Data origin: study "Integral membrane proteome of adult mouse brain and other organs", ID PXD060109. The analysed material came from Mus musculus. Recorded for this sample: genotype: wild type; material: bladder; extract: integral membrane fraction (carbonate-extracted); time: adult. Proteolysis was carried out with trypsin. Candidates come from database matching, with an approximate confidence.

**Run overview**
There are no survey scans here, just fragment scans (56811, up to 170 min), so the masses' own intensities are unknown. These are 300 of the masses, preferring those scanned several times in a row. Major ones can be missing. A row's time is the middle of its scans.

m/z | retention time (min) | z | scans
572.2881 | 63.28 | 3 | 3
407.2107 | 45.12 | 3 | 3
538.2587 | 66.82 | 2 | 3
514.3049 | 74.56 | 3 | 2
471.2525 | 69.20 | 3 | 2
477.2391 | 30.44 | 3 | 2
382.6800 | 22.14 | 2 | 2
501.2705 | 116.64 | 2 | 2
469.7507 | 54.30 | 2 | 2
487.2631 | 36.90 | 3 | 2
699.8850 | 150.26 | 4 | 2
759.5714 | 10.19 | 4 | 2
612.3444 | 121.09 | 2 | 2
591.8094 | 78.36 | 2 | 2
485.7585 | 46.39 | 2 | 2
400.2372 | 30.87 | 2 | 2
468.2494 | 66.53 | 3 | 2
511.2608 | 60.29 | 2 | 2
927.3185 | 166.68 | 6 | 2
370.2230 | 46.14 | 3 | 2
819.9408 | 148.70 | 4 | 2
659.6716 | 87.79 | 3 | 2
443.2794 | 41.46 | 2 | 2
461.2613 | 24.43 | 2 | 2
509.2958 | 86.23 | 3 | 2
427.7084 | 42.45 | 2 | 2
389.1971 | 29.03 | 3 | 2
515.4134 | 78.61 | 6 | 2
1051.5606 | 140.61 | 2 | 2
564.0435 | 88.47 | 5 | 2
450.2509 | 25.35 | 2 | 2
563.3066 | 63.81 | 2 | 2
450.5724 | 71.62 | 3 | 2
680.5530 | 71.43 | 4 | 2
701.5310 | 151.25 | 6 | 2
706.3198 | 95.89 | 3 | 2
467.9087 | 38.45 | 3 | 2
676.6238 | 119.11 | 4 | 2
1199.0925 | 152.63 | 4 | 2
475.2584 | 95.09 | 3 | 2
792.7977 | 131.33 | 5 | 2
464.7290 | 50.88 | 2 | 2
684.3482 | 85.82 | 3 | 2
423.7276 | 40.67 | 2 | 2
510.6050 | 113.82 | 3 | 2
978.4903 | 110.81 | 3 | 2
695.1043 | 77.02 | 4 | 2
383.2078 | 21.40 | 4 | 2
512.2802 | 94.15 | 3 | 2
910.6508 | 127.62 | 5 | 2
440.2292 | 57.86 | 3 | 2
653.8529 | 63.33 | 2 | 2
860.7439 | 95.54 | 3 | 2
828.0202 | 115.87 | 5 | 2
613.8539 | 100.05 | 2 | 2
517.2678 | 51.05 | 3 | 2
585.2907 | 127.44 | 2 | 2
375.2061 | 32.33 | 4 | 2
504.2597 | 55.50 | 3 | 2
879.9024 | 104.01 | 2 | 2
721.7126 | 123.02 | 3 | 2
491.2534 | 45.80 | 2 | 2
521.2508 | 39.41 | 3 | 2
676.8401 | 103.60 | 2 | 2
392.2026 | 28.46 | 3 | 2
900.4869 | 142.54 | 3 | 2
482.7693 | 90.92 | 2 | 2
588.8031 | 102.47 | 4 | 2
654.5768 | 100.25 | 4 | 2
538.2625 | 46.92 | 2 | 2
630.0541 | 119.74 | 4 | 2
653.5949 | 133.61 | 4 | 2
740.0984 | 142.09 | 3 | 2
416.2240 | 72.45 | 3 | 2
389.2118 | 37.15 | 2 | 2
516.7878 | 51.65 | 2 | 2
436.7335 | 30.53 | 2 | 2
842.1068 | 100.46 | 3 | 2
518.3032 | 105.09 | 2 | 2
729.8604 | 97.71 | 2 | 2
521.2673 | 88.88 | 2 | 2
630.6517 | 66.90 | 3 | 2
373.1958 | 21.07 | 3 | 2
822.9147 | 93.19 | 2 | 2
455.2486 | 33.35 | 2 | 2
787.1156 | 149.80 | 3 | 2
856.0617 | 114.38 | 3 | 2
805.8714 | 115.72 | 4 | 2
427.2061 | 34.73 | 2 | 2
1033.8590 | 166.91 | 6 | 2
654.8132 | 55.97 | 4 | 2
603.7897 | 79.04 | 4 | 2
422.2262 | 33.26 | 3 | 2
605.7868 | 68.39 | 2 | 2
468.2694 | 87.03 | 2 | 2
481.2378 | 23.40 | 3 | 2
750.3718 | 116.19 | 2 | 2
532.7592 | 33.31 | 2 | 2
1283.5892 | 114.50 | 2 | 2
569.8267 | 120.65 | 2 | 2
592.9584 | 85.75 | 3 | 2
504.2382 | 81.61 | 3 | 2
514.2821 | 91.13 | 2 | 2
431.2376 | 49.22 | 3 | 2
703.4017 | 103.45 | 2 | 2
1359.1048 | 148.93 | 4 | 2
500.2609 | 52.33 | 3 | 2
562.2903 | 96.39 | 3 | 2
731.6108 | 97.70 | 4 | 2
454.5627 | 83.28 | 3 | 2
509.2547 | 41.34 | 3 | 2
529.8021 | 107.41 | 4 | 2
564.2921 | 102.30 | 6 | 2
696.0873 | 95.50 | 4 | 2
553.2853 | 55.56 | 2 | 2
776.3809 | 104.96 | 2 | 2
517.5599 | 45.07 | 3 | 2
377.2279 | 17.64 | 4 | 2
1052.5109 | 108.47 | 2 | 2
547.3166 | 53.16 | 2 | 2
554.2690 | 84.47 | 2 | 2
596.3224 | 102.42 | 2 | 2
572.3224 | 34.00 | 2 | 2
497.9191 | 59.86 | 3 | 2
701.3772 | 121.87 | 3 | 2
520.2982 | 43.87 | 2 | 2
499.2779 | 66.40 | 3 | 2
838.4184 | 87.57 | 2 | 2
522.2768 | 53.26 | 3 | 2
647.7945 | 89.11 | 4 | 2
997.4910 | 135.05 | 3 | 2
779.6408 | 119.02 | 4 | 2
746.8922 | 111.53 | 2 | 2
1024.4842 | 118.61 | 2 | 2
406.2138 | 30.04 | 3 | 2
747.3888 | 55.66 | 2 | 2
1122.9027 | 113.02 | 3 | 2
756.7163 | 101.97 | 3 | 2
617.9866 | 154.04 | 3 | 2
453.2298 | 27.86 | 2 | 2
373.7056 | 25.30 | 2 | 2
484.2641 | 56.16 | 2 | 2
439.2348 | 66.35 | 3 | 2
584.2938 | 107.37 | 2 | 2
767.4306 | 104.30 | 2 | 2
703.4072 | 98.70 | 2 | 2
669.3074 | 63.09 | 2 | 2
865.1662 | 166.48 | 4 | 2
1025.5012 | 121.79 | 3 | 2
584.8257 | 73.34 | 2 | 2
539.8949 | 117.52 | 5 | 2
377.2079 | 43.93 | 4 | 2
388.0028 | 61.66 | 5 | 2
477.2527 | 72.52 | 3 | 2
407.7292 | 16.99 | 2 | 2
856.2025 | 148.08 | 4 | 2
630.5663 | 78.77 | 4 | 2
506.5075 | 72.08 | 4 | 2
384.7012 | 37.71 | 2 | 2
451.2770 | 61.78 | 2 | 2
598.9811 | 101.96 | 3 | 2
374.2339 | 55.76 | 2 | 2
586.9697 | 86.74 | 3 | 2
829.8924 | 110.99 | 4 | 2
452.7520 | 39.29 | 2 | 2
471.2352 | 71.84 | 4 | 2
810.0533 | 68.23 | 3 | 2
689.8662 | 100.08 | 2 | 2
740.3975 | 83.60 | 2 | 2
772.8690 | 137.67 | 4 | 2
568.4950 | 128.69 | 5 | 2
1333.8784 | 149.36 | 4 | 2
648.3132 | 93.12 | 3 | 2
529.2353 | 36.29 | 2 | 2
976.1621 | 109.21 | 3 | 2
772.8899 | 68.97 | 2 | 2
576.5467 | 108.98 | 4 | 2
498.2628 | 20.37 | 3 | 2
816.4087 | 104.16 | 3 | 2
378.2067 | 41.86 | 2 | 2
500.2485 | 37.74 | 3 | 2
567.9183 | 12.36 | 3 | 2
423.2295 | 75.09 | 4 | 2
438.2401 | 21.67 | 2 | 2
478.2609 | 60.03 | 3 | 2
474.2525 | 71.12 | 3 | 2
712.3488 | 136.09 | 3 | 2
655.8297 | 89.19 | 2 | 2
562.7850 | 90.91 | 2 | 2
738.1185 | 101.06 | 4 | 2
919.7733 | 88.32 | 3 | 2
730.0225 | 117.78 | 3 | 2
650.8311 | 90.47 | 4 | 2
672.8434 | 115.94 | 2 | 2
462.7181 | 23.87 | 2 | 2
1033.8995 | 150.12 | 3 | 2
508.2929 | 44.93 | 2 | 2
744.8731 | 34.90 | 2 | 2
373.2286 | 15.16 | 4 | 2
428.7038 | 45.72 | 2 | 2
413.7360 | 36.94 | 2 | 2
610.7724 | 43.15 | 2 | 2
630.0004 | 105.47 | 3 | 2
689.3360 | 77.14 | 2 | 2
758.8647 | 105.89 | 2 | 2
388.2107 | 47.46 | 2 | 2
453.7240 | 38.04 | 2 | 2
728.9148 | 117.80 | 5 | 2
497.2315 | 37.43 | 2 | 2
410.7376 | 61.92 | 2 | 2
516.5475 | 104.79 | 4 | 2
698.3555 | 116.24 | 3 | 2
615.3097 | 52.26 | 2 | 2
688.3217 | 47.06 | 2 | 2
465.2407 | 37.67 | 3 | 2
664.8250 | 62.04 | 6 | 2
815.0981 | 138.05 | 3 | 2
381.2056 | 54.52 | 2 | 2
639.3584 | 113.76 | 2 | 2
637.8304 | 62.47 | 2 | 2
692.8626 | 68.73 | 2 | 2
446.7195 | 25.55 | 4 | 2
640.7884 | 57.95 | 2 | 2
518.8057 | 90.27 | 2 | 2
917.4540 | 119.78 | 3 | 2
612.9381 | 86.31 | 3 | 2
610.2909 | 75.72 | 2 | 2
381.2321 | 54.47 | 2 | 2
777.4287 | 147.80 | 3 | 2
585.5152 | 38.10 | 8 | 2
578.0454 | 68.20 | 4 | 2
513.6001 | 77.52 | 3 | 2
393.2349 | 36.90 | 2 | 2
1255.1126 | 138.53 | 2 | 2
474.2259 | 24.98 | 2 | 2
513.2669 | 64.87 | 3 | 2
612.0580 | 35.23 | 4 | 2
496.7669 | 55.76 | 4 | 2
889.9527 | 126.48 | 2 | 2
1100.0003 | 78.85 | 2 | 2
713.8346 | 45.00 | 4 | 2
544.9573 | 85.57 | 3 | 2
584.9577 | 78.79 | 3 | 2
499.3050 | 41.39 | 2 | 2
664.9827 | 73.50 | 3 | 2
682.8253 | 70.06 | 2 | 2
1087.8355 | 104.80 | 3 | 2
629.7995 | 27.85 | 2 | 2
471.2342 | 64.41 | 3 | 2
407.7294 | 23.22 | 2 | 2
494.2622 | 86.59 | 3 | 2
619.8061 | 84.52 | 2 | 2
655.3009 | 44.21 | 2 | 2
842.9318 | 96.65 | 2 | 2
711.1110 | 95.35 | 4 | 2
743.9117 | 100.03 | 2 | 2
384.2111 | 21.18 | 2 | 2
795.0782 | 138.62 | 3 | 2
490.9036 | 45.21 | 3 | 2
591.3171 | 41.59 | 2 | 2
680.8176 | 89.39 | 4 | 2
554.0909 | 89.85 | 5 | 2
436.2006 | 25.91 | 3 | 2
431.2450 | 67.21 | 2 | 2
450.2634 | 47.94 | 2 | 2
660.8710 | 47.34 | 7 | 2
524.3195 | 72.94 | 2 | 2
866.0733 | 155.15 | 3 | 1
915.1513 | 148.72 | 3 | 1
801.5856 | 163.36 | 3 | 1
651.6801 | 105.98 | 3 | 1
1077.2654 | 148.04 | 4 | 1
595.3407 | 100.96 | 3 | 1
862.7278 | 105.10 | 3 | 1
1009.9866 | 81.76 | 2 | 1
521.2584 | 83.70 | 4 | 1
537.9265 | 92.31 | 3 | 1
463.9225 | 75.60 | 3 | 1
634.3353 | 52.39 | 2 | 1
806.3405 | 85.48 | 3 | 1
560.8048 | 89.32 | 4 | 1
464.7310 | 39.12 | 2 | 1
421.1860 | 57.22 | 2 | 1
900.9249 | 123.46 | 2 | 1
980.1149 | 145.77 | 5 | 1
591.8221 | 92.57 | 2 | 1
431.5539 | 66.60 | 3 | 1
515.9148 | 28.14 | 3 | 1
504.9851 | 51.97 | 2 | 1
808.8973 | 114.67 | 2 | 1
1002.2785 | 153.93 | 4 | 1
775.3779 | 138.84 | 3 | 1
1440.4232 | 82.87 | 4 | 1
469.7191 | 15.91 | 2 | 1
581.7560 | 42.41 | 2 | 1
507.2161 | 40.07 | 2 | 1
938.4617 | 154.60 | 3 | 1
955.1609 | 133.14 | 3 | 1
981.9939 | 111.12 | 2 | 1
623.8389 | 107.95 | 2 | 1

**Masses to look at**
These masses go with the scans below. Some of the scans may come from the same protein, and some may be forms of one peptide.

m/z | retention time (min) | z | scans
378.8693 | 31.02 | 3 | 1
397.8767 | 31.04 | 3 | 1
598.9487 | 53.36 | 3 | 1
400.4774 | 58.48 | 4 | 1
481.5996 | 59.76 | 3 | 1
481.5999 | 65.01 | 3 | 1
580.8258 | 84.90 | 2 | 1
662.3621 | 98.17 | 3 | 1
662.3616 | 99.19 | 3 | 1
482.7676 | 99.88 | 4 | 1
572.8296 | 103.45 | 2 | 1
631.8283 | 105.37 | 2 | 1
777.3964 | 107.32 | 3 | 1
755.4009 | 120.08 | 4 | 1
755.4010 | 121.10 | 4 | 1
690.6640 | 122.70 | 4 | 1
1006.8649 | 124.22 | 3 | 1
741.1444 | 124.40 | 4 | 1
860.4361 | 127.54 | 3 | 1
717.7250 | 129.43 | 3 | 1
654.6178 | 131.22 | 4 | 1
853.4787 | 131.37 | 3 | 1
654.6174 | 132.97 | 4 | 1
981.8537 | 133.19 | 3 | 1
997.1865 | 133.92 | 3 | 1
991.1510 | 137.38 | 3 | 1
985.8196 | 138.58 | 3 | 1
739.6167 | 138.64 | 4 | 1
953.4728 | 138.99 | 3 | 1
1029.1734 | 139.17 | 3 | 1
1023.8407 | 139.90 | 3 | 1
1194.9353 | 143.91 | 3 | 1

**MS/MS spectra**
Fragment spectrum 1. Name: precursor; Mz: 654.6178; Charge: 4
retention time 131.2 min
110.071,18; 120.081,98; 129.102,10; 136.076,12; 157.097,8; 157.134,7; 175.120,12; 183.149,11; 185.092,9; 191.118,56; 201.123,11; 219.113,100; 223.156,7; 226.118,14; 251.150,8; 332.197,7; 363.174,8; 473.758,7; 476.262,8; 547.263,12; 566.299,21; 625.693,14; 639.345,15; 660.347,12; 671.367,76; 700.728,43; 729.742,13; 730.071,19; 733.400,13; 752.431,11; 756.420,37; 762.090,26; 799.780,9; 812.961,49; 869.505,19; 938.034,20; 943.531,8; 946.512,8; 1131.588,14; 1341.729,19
Labelled peaks:
  175.12 y1
  639.35 y5
  752.43 y6
  946.51 y7
  473.76 y7^2
  1131.59 y9
  566.30 y9^2
  1341.73 y11
  671.37 y11^2
  756.42 y13^2
  812.96 y14^2
  869.51 y15^2
  938.03 y16^2
  625.69 y16^3
  700.73 y18^3
  729.74 y19^3
  762.09 y20^3
  799.78 y21^3
  219.11 b2
  332.20 b3
  191.12 a2
  157.10 int(PS-CO)
  185.09 int(PS)
  201.12 int(LS)
  223.16 int(HI-CO)
  226.12 int(PQ)
  251.15 int(HI)
  476.26 int(PQHI)
  547.26 int(PSPQH)
  660.35 int(PSPQHI)
  110.07 H immonium
  120.08 F immonium
  136.08 Y immonium
  730.07 y19^3 isotope
Putative IDs:
* FALPSPQHILGLPIGQH(+57.02)IYLSTR | 90%

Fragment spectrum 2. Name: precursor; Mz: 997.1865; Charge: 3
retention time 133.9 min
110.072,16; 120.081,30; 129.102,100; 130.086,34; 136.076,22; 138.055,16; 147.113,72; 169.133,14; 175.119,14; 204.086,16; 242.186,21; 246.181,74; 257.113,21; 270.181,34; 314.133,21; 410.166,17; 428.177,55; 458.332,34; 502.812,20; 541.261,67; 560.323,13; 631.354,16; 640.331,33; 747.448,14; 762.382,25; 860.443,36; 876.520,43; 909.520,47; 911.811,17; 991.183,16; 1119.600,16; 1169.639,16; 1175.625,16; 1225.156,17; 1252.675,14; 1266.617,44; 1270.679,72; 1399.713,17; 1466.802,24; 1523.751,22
Labelled peaks:
  147.11 y1
  246.18 y2
  458.33 y4
  876.52 y8
  502.81 y9^2
  560.32 y10^2
  1523.75 y14
  762.38 y14^2
  860.44 y16^2
  1175.63 y21^2
  1225.16 y22^2
  257.11 b2
  314.13 b3
  428.18 b4
  541.26 b5
  640.33 b6
  909.52 b8
  1169.64 b10
  1270.68 b11
  1466.80 b13
  1266.62 b23^2
  129.10 y1-H2O
  130.09 y1-NH3
  410.17 b4-H2O
  1252.68 b11-H2O
  991.18 p-H2O^3
  120.08 F immonium
  136.08 Y immonium
Putative IDs:
* (+27.99)-IDGNLVIRPYTPVSSDDDKGFVDLVVK | 90%

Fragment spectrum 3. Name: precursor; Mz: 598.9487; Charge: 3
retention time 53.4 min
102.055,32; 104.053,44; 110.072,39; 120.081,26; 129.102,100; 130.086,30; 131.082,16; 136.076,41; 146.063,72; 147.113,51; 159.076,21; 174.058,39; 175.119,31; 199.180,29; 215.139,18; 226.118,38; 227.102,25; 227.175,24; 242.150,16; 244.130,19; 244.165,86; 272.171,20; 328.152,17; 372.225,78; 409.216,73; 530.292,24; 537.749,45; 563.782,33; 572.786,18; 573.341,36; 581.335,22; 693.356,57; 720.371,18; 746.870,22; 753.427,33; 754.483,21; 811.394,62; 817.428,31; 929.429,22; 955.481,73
Labelled peaks:
  147.11 y1
  372.23 y3
  530.29 y5
  693.36 y6
  746.87 y13^2
  811.39 y14^2
  174.06 b1
  129.10 y1-H2O
  130.09 y1-NH3
  146.06 a1
  102.06 E immonium
  104.05 M immonium
  136.08 Y immonium
Putative IDs:
* (+42.01)-MEDDRKDAVYGTPQK | 90%

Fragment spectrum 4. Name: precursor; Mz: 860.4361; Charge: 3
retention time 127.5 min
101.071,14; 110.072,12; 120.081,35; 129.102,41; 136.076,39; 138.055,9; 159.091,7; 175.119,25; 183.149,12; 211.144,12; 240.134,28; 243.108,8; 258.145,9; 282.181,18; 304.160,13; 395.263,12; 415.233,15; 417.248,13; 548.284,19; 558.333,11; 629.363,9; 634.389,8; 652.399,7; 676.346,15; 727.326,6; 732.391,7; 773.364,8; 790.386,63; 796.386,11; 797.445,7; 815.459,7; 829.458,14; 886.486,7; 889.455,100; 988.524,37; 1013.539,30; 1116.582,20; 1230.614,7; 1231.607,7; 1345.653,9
Labelled peaks:
  175.12 y1
  304.16 y2
  417.25 y3
  548.28 y4
  676.35 y5
  790.39 y6
  889.46 y7
  988.52 y8
  1116.58 y9
  1231.61 y10
  1345.65 y11
  258.15 b2
  652.40 b6
  815.46 b7
  796.39 b14^2
  773.36 y6-NH3
  240.13 b2-H2O
  634.39 b6-H2O
  797.45 b7-H2O
  183.15 int(PL-CO)
  211.14 int(PL)
  243.11 int(NQ)
  282.18 int(PLA)
  395.26 int(PLAL)
  629.36 int(PLALYA)
  101.07 Q immonium
  120.08 F immonium
  136.08 Y immonium
Putative IDs:
* EKPLALYAFSNNN(+0.98)QVVNQMLER | 65%
* EKPLALYAFSNN(+0.98)NQVVNQMLER | 30%
These differ only in where the modification sits.

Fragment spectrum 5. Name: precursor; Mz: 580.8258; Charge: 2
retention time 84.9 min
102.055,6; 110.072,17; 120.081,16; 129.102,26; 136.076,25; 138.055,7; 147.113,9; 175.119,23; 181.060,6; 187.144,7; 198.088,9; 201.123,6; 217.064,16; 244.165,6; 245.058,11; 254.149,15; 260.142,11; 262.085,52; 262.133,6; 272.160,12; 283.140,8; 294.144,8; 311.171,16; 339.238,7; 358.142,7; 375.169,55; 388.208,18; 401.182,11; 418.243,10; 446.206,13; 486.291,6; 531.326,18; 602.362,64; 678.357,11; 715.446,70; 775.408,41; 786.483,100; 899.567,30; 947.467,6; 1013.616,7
Labelled peaks:
  175.12 y1
  418.24 y4
  531.33 y5
  602.36 y6
  715.45 y7
  786.48 y8
  899.57 y9
  1013.62 y10
  262.09 b2
  375.17 b3
  446.21 b4
  198.09 b2-CH4SO
  245.06 b2-NH3
  311.17 b3-CH4SO
  358.14 b3-NH3
Putative IDs:
* M(+15.99)NLAIALTAAR | 99%

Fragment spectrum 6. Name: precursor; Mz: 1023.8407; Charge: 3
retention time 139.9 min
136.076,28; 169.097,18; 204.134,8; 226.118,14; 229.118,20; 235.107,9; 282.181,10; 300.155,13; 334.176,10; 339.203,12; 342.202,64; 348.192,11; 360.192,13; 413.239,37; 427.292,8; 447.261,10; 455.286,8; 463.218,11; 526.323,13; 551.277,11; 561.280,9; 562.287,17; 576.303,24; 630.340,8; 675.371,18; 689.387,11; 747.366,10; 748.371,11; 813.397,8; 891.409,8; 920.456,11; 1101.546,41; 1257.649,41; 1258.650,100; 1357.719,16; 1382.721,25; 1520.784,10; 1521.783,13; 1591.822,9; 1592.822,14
Labelled peaks:
  891.41 y10
  1101.55 y12
  551.28 y12^2
  1382.72 y15
  1258.65 y26-NH3^2
  282.18 int(LPA)
  136.08 Y immonium
Putative IDs:
* TSSGGFGGNDGFLYLTLPALPLGGVGNSGMGR | 60%
* none of these | 40%

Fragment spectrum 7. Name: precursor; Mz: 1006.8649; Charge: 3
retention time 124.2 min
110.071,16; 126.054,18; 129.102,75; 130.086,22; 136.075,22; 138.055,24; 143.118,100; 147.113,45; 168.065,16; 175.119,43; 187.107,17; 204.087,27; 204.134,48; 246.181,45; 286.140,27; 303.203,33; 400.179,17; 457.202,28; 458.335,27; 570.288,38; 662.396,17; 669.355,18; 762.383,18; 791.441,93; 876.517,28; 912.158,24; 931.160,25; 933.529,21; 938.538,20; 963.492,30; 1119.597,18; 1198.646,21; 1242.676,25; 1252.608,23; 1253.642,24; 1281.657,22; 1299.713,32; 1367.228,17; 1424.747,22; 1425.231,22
Relative to scan 2, this peptide measures about 29.04 Da heavier. Shared peaks include that scan's y1, y2, y4, y8 and y14^2. Moved by the same mass: that scan's b2 to 286.14, b4 to 457.20, b5 to 570.29, b6 to 669.36, b8 to 938.54.
Labelled peaks:
  147.11 y1
  246.18 y2
  458.34 y4
  876.52 y8
  762.38 y14^2
  1367.23 y25^2
  1424.75 y26^2
  286.14 b2
  457.20 b4
  570.29 b5
  669.36 b6
  938.54 b8
  1198.65 b10
  1299.71 b11
  129.10 y1-H2O
  130.09 y1-NH3
  143.12 a1
  187.11 int(VS)
  400.18 int(DGNL)
  136.08 Y immonium
Putative IDs:
* (+57.02)-IDGNLVIRPYTPVSSDDDKGFVDLVVK | 70%
* ID(+57.02)GNLVIRPYTPVSSDDDKGFVDLVVK | 15%
* none of these | 15%
These differ only in where the modification sits.

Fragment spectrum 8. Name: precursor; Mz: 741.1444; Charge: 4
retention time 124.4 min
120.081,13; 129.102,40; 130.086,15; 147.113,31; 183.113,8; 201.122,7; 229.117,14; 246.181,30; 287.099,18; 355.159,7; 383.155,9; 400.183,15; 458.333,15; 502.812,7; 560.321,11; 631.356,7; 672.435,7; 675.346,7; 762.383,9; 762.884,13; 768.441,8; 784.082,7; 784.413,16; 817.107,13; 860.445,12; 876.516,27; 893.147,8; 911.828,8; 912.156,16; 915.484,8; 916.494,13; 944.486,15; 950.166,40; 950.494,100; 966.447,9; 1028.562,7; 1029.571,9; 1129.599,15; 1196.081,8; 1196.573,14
Against scan 2, the neutral mass is about 27.99 Da lighter. The peaks in common include that scan's y1, y2, y4, y8, y9^2, y10^2, y14^2 and y16^2. Moved by the same mass: that scan's b2 to 229.12, b4 to 400.18.
Labelled peaks:
  147.11 y1
  246.18 y2
  458.33 y4
  672.44 y6
  876.52 y8
  502.81 y9^2
  560.32 y10^2
  675.35 y12^2
  762.38 y14^2
  860.45 y16^2
  784.08 y21^3
  817.11 y22^3
  911.83 y25^3
  950.17 y26^3
  229.12 b2
  400.18 b4
  129.10 y1-H2O
  130.09 y1-NH3
  383.16 b4-NH3
  201.12 a2
  287.10 int(DGN)
  120.08 F immonium
  762.88 y14^2 isotope
  784.41 y21^3 isotope
  912.16 y25^3 isotope
  950.49 y26^3 isotope
Putative IDs:
* IDGNLVIRPYTPVSSDDDKGFVDLVVK | 99%

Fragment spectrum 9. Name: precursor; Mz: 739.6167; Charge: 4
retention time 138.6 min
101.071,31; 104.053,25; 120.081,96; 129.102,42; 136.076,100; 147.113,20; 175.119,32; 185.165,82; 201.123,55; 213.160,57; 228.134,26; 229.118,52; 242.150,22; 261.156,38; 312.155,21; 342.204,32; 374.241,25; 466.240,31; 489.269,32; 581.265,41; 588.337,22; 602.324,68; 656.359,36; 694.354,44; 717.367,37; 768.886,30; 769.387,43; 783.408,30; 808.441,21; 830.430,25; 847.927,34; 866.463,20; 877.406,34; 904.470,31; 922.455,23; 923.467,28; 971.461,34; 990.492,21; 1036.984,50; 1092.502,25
Labelled peaks:
  147.11 y1
  261.16 y2
  374.24 y3
  489.27 y4
  588.34 y5
  717.37 y6
  877.41 y7
  990.49 y8
  971.46 y16^2
  1036.98 y17^2
  213.16 b2
  342.20 b3
  656.36 b6
  129.10 y1-H2O
  783.41 y13-H2O^2
  1092.50 y18-NH3^2
  866.46 b8-NH3
  185.17 a2
  201.12 int(SI)
  228.13 int(IN)
  229.12 int(EV)
  466.24 int(NTLH)
  101.07 Q immonium
  104.05 M immonium
Putative IDs:
* VLESINVQMDENTLHEILC(+57.02)EVDLNK | 99%

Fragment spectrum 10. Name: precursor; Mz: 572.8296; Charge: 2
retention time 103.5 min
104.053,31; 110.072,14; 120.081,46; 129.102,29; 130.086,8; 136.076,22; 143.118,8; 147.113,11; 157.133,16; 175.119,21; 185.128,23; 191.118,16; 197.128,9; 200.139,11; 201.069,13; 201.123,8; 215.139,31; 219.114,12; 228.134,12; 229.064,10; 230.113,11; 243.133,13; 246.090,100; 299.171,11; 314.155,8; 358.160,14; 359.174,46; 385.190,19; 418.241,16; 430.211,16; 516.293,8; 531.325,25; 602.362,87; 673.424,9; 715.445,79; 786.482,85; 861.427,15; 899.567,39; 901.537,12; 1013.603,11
Against scan 5, the neutral mass is about 15.99 Da lighter. Shared peaks include that scan's y1, y4, y5, y6, y7, y8, y9 and y10. Moved by the same mass: scan 5's b2 to 246.09, b3 to 359.17, b4 to 430.21.
Labelled peaks:
  175.12 y1
  418.24 y4
  531.33 y5
  602.36 y6
  715.45 y7
  786.48 y8
  899.57 y9
  1013.60 y10
  246.09 b2
  359.17 b3
  430.21 b4
  229.06 b2-NH3
  157.13 int(LA-CO)
  185.13 int(LA)
  197.13 int(LT-H2O)
  200.14 int(NL-CO)
  215.14 int(LT)
  228.13 int(NL)
  299.17 int(NLA)
  104.05 M immonium
Putative IDs:
* MNLAIALTAAR | 99%

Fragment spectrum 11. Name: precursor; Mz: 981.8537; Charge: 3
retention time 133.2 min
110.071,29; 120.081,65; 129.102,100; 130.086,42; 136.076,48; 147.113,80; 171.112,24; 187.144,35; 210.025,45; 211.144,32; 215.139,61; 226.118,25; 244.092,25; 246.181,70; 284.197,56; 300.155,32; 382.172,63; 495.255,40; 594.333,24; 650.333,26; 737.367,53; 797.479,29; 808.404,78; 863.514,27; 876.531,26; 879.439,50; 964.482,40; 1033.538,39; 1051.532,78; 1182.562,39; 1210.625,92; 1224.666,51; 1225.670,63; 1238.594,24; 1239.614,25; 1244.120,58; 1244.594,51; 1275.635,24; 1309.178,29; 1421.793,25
Labelled peaks:
  147.11 y1
  246.18 y2
  876.53 y8
  382.17 b4
  495.26 b5
  594.33 b6
  863.51 b8
  1224.67 b11
  129.10 y1-H2O
  130.09 y1-NH3
  120.08 F immonium
  136.08 Y immonium
  1225.67 b11 isotope
Putative IDs:
* ID(-18.01)GNLVIRPYTPVSSDDDKGFVDLVVK | 35%
* none of these | 65%

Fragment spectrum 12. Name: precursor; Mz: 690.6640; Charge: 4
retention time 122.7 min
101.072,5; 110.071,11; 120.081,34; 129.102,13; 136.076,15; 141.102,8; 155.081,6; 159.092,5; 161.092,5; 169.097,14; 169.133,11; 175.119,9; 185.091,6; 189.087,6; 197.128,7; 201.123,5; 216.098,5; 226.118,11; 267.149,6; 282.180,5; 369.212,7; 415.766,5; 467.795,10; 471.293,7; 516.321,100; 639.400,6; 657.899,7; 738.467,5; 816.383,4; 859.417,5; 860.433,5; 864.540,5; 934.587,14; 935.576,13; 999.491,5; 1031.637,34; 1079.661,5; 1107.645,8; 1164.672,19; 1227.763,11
Labelled peaks:
  175.12 y1
  639.40 y5
  738.47 y6
  934.59 y8
  467.80 y8^2
  1031.64 y9
  516.32 y9^2
  1227.76 y11
  657.90 y12^2
  189.09 b2
  864.54 b8
  935.58 b9
  1107.65 b11
  1164.67 b12
  161.09 a2
  1079.66 a11
  141.10 int(PA-CO)
  155.08 int(GP)
  169.10 int(PA)
  169.13 int(PV-CO)
  185.09 int(SP)
  197.13 int(PV)
  201.12 int(LS)
  226.12 int(AGP)
  282.18 int(PAL)
  369.21 int(PALS)
  110.07 H immonium
Putative IDs:
* TSPLRPLVATAGPALSPVPPVVHLTLR | 90%

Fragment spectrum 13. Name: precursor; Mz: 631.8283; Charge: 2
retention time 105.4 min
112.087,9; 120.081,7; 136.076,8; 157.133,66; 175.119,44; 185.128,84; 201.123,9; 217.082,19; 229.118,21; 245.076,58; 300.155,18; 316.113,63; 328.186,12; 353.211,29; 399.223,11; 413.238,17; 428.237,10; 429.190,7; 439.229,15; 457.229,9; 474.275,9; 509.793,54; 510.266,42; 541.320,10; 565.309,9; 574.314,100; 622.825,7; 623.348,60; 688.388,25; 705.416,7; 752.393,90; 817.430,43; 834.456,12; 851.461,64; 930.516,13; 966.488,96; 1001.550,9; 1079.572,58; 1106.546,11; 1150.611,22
Labelled peaks:
  175.12 y1
  705.42 y5
  353.21 y5^2
  834.46 y6
  474.28 y7^2
  509.79 y8^2
  574.31 y9^2
  245.08 b2
  316.11 b3
  428.24 y3-NH3
  541.32 y4-NH3
  688.39 y5-NH3
  817.43 y6-NH3
  930.52 y7-NH3
  1001.55 y8-NH3
  565.31 y9-H2O^2
  217.08 a2
  622.83 p-H2O^2
  157.13 int(AI-CO)
  185.13 int(AI)
  112.09 R-NH3 immonium
  120.08 F immonium
Putative IDs:
* DEAIEFINRR | 99%

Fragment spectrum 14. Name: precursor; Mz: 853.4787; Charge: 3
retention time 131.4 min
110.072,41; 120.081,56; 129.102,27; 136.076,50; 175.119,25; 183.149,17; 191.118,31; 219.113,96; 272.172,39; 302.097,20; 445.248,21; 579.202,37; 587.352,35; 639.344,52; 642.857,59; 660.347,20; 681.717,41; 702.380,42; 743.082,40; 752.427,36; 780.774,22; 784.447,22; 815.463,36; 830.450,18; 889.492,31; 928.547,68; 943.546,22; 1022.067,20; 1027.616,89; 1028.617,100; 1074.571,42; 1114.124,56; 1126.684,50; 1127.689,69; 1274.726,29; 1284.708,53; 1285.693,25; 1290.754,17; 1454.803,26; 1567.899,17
Against scan 1, the neutral mass is about 57.03 Da lighter. Recurring here: scan 1's b2, y1, y5 and y6. Shifted by that mass, divided by the ion's charge: scan 1's y7 to 889.49, y7^2 to 445.25, y9 to 1074.57, y11 to 1284.71, y11^2 to 642.86.
Labelled peaks:
  175.12 y1
  639.34 y5
  752.43 y6
  889.49 y7
  445.25 y7^2
  1074.57 y9
  1284.71 y11
  642.86 y11^2
  1454.80 y13
  1567.90 y14
  784.45 y14^2
  1114.12 y20^2
  743.08 y20^3
  780.77 y21^3
  219.11 b2
  1274.73 b12
  191.12 a2
  660.35 int(PSPQHI)
  110.07 H immonium
  120.08 F immonium
  136.08 Y immonium
Putative IDs:
* FALPSPQHILGLPIGQHIYLSTR | 99%
Probably mixed in: DGENYVVLLDTTLPR, 2+, precursor 852.94. Ions: y2 272.17, b3 302.10, b5 579.20, y5 587.35, y6 702.38, y7 815.46, y8 928.55, y9 1027.62, y10 1126.68

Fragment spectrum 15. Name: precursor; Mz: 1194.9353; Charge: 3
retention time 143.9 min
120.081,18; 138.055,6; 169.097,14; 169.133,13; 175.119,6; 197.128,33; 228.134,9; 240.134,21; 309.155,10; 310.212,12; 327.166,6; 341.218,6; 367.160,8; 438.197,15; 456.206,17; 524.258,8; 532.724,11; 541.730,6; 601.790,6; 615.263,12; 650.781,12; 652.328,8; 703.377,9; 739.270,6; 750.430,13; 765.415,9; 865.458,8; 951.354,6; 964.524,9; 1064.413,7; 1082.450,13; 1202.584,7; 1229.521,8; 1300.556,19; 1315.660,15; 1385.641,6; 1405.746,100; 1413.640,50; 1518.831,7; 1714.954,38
Labelled peaks: none
Putative IDs: none found

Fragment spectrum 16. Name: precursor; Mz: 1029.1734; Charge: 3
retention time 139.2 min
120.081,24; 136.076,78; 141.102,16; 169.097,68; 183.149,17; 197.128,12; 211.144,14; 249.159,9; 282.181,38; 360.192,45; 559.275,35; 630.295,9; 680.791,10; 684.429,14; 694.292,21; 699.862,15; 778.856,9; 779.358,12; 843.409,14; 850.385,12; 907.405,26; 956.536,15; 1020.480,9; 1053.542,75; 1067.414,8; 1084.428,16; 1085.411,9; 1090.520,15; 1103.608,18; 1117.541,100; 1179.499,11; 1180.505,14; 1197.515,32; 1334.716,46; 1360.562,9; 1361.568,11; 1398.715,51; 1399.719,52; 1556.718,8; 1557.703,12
Labelled peaks:
  694.29 y7
  850.39 y9
  907.41 y10
  1020.48 y11
  1117.54 y12
  559.28 y12^2
  1398.72 y15
  699.86 y15^2
  1084.43 b12
  1197.52 b13
  630.30 y7-CH4SO
  843.41 y10-CH4SO
  1053.54 y12-CH4SO
  1334.72 y15-CH4SO
  1067.41 b12-NH3
  1179.50 b13-H2O
  141.10 int(PA-CO)
  169.10 int(PA)
  183.15 int(LP-CO)
  211.14 int(LP)
  282.18 int(LPA)
  120.08 F immonium
  136.08 Y immonium
  1180.51 b13-H2O isotope
  1399.72 y15 isotope
Putative IDs:
* TSSGGFGGNDGFLYLTLPALPLGGVGNSGM(+15.99)GR | 90%

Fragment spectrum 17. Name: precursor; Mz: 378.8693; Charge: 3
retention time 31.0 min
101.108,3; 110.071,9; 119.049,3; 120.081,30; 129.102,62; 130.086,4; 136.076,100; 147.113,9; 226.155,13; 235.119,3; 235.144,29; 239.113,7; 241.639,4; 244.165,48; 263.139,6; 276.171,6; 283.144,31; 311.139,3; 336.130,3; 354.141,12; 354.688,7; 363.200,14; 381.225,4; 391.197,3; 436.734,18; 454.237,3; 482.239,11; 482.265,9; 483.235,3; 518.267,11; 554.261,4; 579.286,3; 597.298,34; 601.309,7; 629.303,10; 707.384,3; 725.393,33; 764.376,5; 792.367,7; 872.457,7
Labelled peaks:
  147.11 y1
  244.17 y2
  381.23 y3
  241.64 y4^2
  597.30 y5
  725.39 y6
  363.20 y6^2
  872.46 y7
  436.73 y7^2
  518.27 y8^2
  263.14 b2
  129.10 y1-H2O
  130.09 y1-NH3
  226.16 y2-H2O
  579.29 y5-H2O
  707.38 y6-H2O
  354.69 y6-NH3^2
  235.14 a2
  235.12 int(HP)
  239.11 int(TH)
  276.17 int(FK)
  283.14 int(YF-CO)
  311.14 int(YF)
  336.13 int(DTH-H2O)
  354.14 int(DTH)
  391.20 int(FKD)
  482.24 int(KDTH)
  554.26 int(YFKD)
  101.11 K immonium
  110.07 H immonium
  120.08 F immonium
  136.08 Y immonium
Putative IDs:
* VYFKDTHPK | 99%

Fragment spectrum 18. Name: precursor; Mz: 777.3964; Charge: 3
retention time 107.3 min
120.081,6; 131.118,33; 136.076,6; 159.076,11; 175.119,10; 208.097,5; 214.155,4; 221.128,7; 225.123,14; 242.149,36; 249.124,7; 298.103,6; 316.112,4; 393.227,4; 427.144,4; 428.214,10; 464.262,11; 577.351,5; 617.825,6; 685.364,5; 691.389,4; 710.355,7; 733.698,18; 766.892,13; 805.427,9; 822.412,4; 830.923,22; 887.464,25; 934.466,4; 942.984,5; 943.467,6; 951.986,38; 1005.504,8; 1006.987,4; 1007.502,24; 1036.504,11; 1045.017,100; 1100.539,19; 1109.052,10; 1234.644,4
Labelled peaks: none
Putative IDs: none found

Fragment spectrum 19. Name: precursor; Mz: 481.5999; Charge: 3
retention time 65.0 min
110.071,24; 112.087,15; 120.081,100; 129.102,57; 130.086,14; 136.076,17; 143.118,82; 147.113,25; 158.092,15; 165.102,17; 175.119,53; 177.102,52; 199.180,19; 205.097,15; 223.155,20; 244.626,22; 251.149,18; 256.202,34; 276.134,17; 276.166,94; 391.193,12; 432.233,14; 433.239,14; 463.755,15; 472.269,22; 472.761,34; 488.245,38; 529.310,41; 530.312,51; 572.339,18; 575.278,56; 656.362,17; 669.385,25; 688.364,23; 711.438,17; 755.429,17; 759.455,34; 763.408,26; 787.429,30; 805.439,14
Labelled peaks:
  175.12 y1
  276.17 y2
  391.19 y3
  488.25 y4
  244.63 y4^2
  575.28 y5
  688.36 y6
  787.43 y7
  656.36 b5
  755.43 b6
  158.09 y1-NH3
  143.12 a1
  256.20 a2
  112.09 R-NH3 immonium
Putative IDs:
* (+57.02)-LIDKEVISPDTR | 40%
* LIDKE(+57.02)VISPDTR | 10%
* LIDK(+57.02)EVISPDTR | 10%
* LID(+57.02)KEVISPDTR | 10%
* none of these | 30%
These differ only in where the modification sits.

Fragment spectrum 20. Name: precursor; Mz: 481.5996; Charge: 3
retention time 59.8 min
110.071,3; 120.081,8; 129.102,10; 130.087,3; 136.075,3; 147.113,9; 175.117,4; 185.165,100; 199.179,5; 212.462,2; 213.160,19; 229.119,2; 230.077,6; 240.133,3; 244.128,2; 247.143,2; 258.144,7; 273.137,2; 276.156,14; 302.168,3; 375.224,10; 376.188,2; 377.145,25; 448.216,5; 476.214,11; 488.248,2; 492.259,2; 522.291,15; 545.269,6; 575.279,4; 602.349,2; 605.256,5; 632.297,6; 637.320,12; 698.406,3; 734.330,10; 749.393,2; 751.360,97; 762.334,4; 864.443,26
Labelled peaks:
  175.12 y1
  448.22 y3
  545.27 y4
  273.14 y4^2
  632.30 y5
  698.41 b6
  199.18 a2
Putative IDs:
* LIDKEVISPD(+57.02)TR | 40%
* none of these | 60%

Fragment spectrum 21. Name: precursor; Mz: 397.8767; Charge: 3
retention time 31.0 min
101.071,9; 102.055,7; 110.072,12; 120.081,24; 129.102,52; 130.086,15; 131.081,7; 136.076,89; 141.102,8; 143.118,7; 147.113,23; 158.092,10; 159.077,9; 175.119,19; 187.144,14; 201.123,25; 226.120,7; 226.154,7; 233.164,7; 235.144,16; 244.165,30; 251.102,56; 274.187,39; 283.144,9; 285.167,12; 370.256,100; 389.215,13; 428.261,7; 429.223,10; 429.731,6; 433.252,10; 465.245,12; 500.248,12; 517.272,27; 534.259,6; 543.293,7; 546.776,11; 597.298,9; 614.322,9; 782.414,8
Relative to scan 17, the neutral mass is about 57.02 Da heavier. Shared peaks include scan 17's y1, y2 and y5. Moved by the same mass, divided by the ion's charge: scan 17's y6 to 782.41, y7^2 to 465.25, y8^2 to 546.78.
Labelled peaks:
  147.11 y1
  244.17 y2
  597.30 y5
  782.41 y6
  465.25 y7^2
  546.78 y8^2
  129.10 y1-H2O
  130.09 y1-NH3
  226.15 y2-H2O
  235.14 a2
  110.07 H immonium
  120.08 F immonium
  136.08 Y immonium
Putative IDs:
* VYFK(+57.02)DTHPK | 70%
* none of these | 30%

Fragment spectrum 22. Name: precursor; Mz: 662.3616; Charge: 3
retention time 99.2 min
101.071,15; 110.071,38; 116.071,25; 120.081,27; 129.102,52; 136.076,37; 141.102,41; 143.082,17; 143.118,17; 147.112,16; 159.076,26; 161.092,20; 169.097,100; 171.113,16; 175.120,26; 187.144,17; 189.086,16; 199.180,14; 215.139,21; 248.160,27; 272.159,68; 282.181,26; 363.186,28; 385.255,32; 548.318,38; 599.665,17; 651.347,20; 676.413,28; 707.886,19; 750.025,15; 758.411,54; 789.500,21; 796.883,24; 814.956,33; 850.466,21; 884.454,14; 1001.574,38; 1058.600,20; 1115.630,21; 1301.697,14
Labelled peaks:
  175.12 y1
  385.26 y3
  548.32 y4
  676.41 y5
  789.50 y6
  1001.57 y8
  1115.63 y9
  1301.70 y10
  651.35 y10^2
  707.89 y11^2
  758.41 y12^2
  814.96 y13^2
  850.47 y14^2
  599.67 y15^3
  189.09 b2
  161.09 a2
  282.18 int(PAI)
  136.08 Y immonium
Putative IDs:
* STPAITLE(+57.02)NPDIKYPLR | 85%
* STPAITLENPD(+57.02)IKYPLR | 5%
These differ only in where the modification sits.

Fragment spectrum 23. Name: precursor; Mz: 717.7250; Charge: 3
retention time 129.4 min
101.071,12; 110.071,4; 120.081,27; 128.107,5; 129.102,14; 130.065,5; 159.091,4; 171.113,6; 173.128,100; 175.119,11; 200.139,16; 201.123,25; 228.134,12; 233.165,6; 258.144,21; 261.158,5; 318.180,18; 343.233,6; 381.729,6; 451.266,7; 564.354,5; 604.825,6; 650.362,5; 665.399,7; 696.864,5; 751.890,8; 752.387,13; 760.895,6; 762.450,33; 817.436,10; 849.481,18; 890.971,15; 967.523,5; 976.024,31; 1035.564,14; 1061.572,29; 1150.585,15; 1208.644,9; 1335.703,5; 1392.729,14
Labelled peaks:
  175.12 y1
  451.27 y3
  564.35 y4
  665.40 y5
  762.45 y6
  381.73 y6^2
  849.48 y7
  1035.56 y8
  1150.59 y9
  1335.70 y11
  1392.73 y12
  696.86 y12^2
  760.90 y13^2
  817.44 y14^2
  890.97 y15^2
  976.02 y17^2
  201.12 b2
  258.14 b3
  751.89 y13-H2O^2
  752.39 y13-NH3^2
  173.13 a2
  171.11 int(GL)
  233.17 int(LF-CO)
  261.16 int(LF)
  318.18 int(GLF)
  101.07 Q immonium
  120.08 F immonium
  159.09 W immonium
Putative IDs:
* TVGLFLQGGKDWSPTLYIR | 99%

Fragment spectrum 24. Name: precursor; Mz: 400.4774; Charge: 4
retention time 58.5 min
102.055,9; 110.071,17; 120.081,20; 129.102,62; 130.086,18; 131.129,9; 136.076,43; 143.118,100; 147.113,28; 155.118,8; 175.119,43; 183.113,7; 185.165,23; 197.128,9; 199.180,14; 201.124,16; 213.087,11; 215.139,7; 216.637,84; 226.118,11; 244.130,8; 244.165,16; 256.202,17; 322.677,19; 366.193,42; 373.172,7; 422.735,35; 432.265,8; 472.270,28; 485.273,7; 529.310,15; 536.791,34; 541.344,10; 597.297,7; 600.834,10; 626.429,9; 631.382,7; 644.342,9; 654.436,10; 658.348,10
Labelled peaks:
  175.12 y1
  432.27 y3
  216.64 y3^2
  644.34 y5
  322.68 y5^2
  366.19 y6^2
  422.74 y7^2
  472.27 y8^2
  536.79 y9^2
  600.83 y10^2
  658.35 y11^2
  143.12 a1
  256.20 a2
  183.11 int(IS-H2O)
  201.12 int(IS)
  213.09 int(PD)
  244.13 int(DK)
  373.17 int(DKE)
  102.06 E immonium
Putative IDs:
* (+57.02)-LIDKEVISPDTRR | 65%
* LID(+57.02)KEVISPDTRR | 5%
* none of these | 30%
These differ only in where the modification sits.

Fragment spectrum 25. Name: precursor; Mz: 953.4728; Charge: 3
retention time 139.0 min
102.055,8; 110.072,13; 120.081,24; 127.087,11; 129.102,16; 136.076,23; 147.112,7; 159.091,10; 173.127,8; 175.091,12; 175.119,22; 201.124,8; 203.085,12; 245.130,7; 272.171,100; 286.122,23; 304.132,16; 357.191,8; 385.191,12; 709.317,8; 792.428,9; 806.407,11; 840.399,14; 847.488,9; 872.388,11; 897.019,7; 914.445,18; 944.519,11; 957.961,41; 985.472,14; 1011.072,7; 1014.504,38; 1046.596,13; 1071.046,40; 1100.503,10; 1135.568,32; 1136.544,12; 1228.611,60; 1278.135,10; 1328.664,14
Labelled peaks:
  175.12 y1
  806.41 y12^2
  914.45 y14^2
  957.96 y15^2
  1014.50 y16^2
  1071.05 y17^2
  1135.57 y18^2
  1228.61 y19^2
  1278.14 y20^2
  1328.66 y21^2
  203.09 b2
  304.13 b3
  286.12 b3-H2O
  385.19 b4-H2O
  175.09 a2
  173.13 int(TV-CO)
  201.12 int(TV)
  102.06 E immonium
  120.08 F immonium
  136.08 Y immonium
  159.09 W immonium
Putative IDs:
* AMTVWELISSEYFTEEQRQELLR | 90%

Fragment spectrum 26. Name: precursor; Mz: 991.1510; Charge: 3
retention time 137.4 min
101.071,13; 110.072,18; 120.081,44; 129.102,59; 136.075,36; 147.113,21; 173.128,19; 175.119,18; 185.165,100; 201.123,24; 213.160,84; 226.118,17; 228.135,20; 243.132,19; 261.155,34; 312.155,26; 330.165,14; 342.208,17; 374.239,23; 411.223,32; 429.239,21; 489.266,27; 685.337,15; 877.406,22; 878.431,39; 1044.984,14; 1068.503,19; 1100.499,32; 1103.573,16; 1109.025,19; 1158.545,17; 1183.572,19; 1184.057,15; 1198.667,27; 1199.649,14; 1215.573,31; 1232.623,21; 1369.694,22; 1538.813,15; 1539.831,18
Compared with scan 9, the neutral mass is about 15.99 Da heavier. Shared peaks include scan 9's b2, b3, y1, y2, y3, y4 and y7. Shifted by that mass, divided by the ion's charge: scan 9's y17^2 to 1044.98.
Labelled peaks:
  147.11 y1
  261.16 y2
  374.24 y3
  489.27 y4
  877.41 y7
  1103.57 y9
  1232.62 y10
  1369.69 y11
  685.34 y11^2
  1044.98 y17^2
  1109.03 y18^2
  1158.55 y19^2
  1215.57 y20^2
  213.16 b2
  342.21 b3
  429.24 b4
  129.10 y1-H2O
  1100.50 y18-NH3^2
  1183.57 y20-CH4SO^2
  411.22 b4-H2O
  1184.06 b20-NH3^2
  185.17 a2
  173.13 int(SI-CO)
  201.12 int(SI)
  228.14 int(IN)
  243.13 int(LE)
  312.16 int(LES-H2O)
  330.17 int(LES)
  101.07 Q immonium
  110.07 H immonium
Putative IDs:
* VLESINVQM(+15.99)DENTLHEILC(+57.02)EVDLNK | 99%

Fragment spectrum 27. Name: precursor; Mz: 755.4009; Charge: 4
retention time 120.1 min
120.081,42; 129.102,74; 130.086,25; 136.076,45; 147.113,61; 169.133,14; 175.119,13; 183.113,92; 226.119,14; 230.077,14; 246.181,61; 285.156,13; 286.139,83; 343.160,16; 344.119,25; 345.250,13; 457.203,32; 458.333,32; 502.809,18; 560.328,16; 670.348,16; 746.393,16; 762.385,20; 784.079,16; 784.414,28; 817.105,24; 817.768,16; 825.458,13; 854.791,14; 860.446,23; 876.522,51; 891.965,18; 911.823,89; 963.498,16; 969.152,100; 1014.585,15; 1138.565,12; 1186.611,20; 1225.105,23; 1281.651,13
Labelled peaks:
  147.11 y1
  246.18 y2
  345.25 y3
  458.33 y4
  876.52 y8
  502.81 y9^2
  560.33 y10^2
  762.39 y14^2
  860.45 y16^2
  746.39 y20^3
  784.08 y21^3
  817.11 y22^3
  854.79 y23^3
  911.82 y25^3
  286.14 b2
  343.16 b3
  457.20 b4
  129.10 y1-H2O
  130.09 y1-NH3
  285.16 int(GNL)
  120.08 F immonium
  136.08 Y immonium
  784.41 y21^3 isotope
Putative IDs:
* (+57.02)-IDGNLVIRPYTPVSSDDDKGFVDLVVK | 45%
* ID(+57.02)GNLVIRPYTPVSSDDDKGFVDLVVK | 30%
* none of these | 25%
These differ only in where the modification sits.

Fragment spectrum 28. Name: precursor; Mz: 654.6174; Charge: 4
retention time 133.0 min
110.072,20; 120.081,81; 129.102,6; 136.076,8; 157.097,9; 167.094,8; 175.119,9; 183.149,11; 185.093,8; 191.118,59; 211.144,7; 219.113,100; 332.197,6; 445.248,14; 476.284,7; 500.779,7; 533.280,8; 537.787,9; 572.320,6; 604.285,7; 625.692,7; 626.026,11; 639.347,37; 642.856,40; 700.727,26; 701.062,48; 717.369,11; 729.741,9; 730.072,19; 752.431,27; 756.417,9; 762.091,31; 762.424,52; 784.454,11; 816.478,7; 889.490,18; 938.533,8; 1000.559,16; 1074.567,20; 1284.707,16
Same precursor as scan 1, but 2 min later. A modification may sit on another residue here, which would move the fragments between the two sites. Shared peaks include that scan's b3, y1, y5, y6, y16^3, y18^3, y19^3 and y20^3.
Labelled peaks:
  175.12 y1
  476.28 y4
  639.35 y5
  752.43 y6
  889.49 y7
  445.25 y7^2
  1074.57 y9
  537.79 y9^2
  1284.71 y11
  642.86 y11^2
  784.45 y14^2
  625.69 y16^3
  700.73 y18^3
  729.74 y19^3
  762.09 y20^3
  219.11 b2
  332.20 b3
  572.32 b10-H2O^2
  191.12 a2
  157.10 int(PS-CO)
  183.15 int(LP-CO)
  185.09 int(PS)
  211.14 int(LP)
  533.28 int(PQH(+57.02)I)
  604.29 int(PSPQH(+57.02))
  717.37 int(PSPQH(+57.02)I)
  110.07 H immonium
  120.08 F immonium
  136.08 Y immonium
  626.03 y16^3 isotope
  701.06 y18^3 isotope
  730.07 y19^3 isotope
  762.42 y20^3 isotope
Putative IDs:
* FALPSPQH(+57.02)ILGLPIGQHIYLSTR | 65%
* none of these | 35%

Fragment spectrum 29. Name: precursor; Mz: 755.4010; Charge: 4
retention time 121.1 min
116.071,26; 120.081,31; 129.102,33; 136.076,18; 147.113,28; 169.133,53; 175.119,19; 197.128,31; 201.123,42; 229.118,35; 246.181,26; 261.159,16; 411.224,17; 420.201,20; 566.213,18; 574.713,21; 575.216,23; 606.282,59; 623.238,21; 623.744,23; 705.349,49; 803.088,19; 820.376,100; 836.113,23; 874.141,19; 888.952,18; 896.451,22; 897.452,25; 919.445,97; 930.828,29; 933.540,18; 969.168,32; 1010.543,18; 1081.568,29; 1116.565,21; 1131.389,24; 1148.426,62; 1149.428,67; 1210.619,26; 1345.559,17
Labelled peaks:
  147.11 y1
  246.18 y2
  933.54 y8
  888.95 y16^2
  803.09 y21^3
  836.11 y22^3
  930.83 y25^3
  969.17 y26^3
  229.12 b2
  129.10 y1-H2O
  201.12 a2
  120.08 F immonium
  136.08 Y immonium
Putative IDs:
* IDGNLVIRPYTPVSSDDDKGFVD(+57.02)LVVK | 30%
* none of these | 70%

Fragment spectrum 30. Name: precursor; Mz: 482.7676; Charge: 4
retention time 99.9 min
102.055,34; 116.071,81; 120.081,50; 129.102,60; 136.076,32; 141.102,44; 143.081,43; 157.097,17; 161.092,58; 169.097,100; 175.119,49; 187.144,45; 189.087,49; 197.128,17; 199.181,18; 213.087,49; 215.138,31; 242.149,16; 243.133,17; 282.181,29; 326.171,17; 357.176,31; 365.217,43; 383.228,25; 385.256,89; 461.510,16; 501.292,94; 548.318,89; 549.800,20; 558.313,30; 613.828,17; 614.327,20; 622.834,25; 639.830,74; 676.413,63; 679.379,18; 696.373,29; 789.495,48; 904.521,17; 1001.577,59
Against scan 22, the neutral mass is about 57.02 Da lighter. The peaks in common include scan 22's b2, y1, y3, y4, y5, y6 and y8. Shifted by that mass, divided by the ion's charge: scan 22's y10^2 to 622.83, y11^2 to 679.38.
Labelled peaks:
  175.12 y1
  385.26 y3
  548.32 y4
  676.41 y5
  789.50 y6
  904.52 y7
  1001.58 y8
  501.29 y8^2
  558.31 y9^2
  622.83 y10^2
  679.38 y11^2
  189.09 b2
  357.18 b4
  549.80 y9-NH3^2
  613.83 y10-H2O^2
  614.33 y10-NH3^2
  161.09 a2
  141.10 int(PA-CO)
  169.10 int(PA)
  187.14 int(IT-CO)
  197.13 int(IT-H2O)
  213.09 int(PD)
  215.14 int(IT)
  243.13 int(LE)
  282.18 int(PAI)
  326.17 int(PDI)
  383.23 int(TPAI)
  102.06 E immonium
  136.08 Y immonium
Putative IDs:
* STPAITLENPDIKYPLR | 99%

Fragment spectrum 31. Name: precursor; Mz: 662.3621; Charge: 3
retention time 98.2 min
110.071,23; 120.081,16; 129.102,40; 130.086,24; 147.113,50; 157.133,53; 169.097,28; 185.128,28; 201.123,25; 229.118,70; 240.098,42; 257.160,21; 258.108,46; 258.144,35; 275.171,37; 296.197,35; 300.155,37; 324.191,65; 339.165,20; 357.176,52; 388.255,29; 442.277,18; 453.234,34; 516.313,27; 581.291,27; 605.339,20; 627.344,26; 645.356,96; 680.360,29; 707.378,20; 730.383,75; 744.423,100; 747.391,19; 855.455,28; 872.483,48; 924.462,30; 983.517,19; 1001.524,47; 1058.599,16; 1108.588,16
Labelled peaks: none
Putative IDs: unknown

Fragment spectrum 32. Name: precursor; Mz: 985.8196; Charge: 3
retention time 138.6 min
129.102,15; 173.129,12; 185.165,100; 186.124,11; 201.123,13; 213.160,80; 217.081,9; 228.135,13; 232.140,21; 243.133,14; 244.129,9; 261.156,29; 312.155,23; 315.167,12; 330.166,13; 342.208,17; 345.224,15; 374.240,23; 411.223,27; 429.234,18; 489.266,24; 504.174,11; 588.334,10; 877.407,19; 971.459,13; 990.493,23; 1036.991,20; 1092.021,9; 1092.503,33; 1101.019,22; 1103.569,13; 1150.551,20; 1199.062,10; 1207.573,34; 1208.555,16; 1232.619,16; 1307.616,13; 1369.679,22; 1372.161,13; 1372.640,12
The same neutral mass as scan 9, in a different charge state and at about the same time. Shared peaks include that scan's y2, y3, y4, y5, y7, y8, y16^2 and y17^2.
Labelled peaks:
  261.16 y2
  374.24 y3
  489.27 y4
  588.33 y5
  877.41 y7
  990.49 y8
  1103.57 y9
  1232.62 y10
  1369.68 y11
  971.46 y16^2
  1036.99 y17^2
  1101.02 y18^2
  1150.55 y19^2
  1207.57 y20^2
  1307.62 y22^2
  1372.16 y23^2
  213.16 b2
  429.23 b4
  1372.64 b12
  129.10 y1-H2O
  244.13 y2-NH3
  1092.50 y18-NH3^2
  1199.06 y20-NH3^2
  411.22 b4-H2O
  185.17 a2
  173.13 int(SI-CO)
  201.12 int(SI)
  217.08 int(ES)
  228.14 int(IN)
  243.13 int(LE)
  312.16 int(LES-H2O)
  315.17 int(SIN)
  330.17 int(LES)
  504.17 int(QMDE)
Putative IDs:
* VLESINVQMDENTLHEILC(+57.02)EVDLNK | 99%

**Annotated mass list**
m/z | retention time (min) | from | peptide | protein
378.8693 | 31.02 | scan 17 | VYFKDTHPK | Cyb5r3
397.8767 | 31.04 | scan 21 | VYFK(+57.02)DTHPK (uncertain) | Cyb5r3, if the peptide is right
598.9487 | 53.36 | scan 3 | (+42.01)-MEDDRKDAVYGTPQK | Slc44a2 (or a close relative)
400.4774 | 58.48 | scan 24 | (+57.02)-LIDKEVISPDTRR (uncertain) | Cyb5r3, if the peptide is right
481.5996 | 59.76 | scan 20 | LIDKEVISPD(+57.02)TR (only a guess) | Cyb5r3, if the peptide is right
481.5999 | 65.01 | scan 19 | (+57.02)-LIDKEVISPDTR (only a guess) | Cyb5r3, if the peptide is right
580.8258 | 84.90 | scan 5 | M(+15.99)NLAIALTAAR | Gpd2
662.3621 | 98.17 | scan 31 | unknown | -
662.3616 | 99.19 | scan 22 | STPAITLE(+57.02)NPDIKYPLR (site uncertain) | Cyb5r3
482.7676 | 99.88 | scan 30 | STPAITLENPDIKYPLR | Cyb5r3
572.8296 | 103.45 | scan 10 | MNLAIALTAAR | Gpd2
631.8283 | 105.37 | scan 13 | DEAIEFINRR | Aldh3b2
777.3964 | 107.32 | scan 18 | unknown | -
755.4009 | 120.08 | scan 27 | (+57.02)-IDGNLVIRPYTPVSSDDDKGFVDLVVK (only a guess) | Cyb5r3, if the peptide is right
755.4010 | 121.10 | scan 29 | IDGNLVIRPYTPVSSDDDKGFVD(+57.02)LVVK (only a guess) | Cyb5r3, if the peptide is right
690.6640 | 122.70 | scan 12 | TSPLRPLVATAGPALSPVPPVVHLTLR | Bcl2
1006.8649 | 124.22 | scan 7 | (+57.02)-IDGNLVIRPYTPVSSDDDKGFVDLVVK (site uncertain) | Cyb5r3
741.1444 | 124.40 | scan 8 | IDGNLVIRPYTPVSSDDDKGFVDLVVK | Cyb5r3
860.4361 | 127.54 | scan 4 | EKPLALYAFSNNN(+0.98)QVVNQMLER (site uncertain) | Aldh3b2
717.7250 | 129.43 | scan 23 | TVGLFLQGGKDWSPTLYIR | Gpd2
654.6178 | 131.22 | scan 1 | FALPSPQHILGLPIGQH(+57.02)IYLSTR | Cyb5r3
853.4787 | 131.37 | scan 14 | FALPSPQHILGLPIGQHIYLSTR | Cyb5r3
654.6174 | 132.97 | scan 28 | FALPSPQH(+57.02)ILGLPIGQHIYLSTR (uncertain) | Cyb5r3, if the peptide is right
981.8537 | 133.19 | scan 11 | ID(-18.01)GNLVIRPYTPVSSDDDKGFVDLVVK (only a guess) | Cyb5r3, if the peptide is right
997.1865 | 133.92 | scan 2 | (+27.99)-IDGNLVIRPYTPVSSDDDKGFVDLVVK | Cyb5r3
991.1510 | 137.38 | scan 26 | VLESINVQM(+15.99)DENTLHEILC(+57.02)EVDLNK | Gpd2
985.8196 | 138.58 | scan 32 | VLESINVQMDENTLHEILC(+57.02)EVDLNK | Gpd2
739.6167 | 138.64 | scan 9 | VLESINVQMDENTLHEILC(+57.02)EVDLNK | Gpd2
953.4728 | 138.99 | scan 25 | AMTVWELISSEYFTEEQRQELLR | Plec
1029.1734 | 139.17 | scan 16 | TSSGGFGGNDGFLYLTLPALPLGGVGNSGM(+15.99)GR | Aldh3b2
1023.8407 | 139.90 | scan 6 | TSSGGFGGNDGFLYLTLPALPLGGVGNSGMGR (uncertain) | Aldh3b2, if the peptide is right
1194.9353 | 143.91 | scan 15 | unknown | -

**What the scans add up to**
- Scans 1, 2, 7, 8, 14, 17, 22 and 30: 4 peptides of NADH-cytochrome b5 reductase 3 (Cyb5r3, Q9DCN2). These scans cover residues 30-46 and 62-120 of its 301 residues. Scans 11, 19, 20, 21, 24, 27, 28 and 29 may belong here too.
- Scans 4, 13 and 16: 3 peptides of Aldehyde dehydrogenase family 3 member B2 (Aldh3b2, E9Q3E1). These scans cover residues 362-425 of its 479 residues. Scan 6 may belong here too.
- Scans 5, 9, 10, 23, 26 and 32: 3 peptides of Glycerol-3-phosphate dehydrogenase, mitochondrial (Gpd2, Q64521). These scans cover residues 228-238, 464-482 and 651-675 of its 727 residues.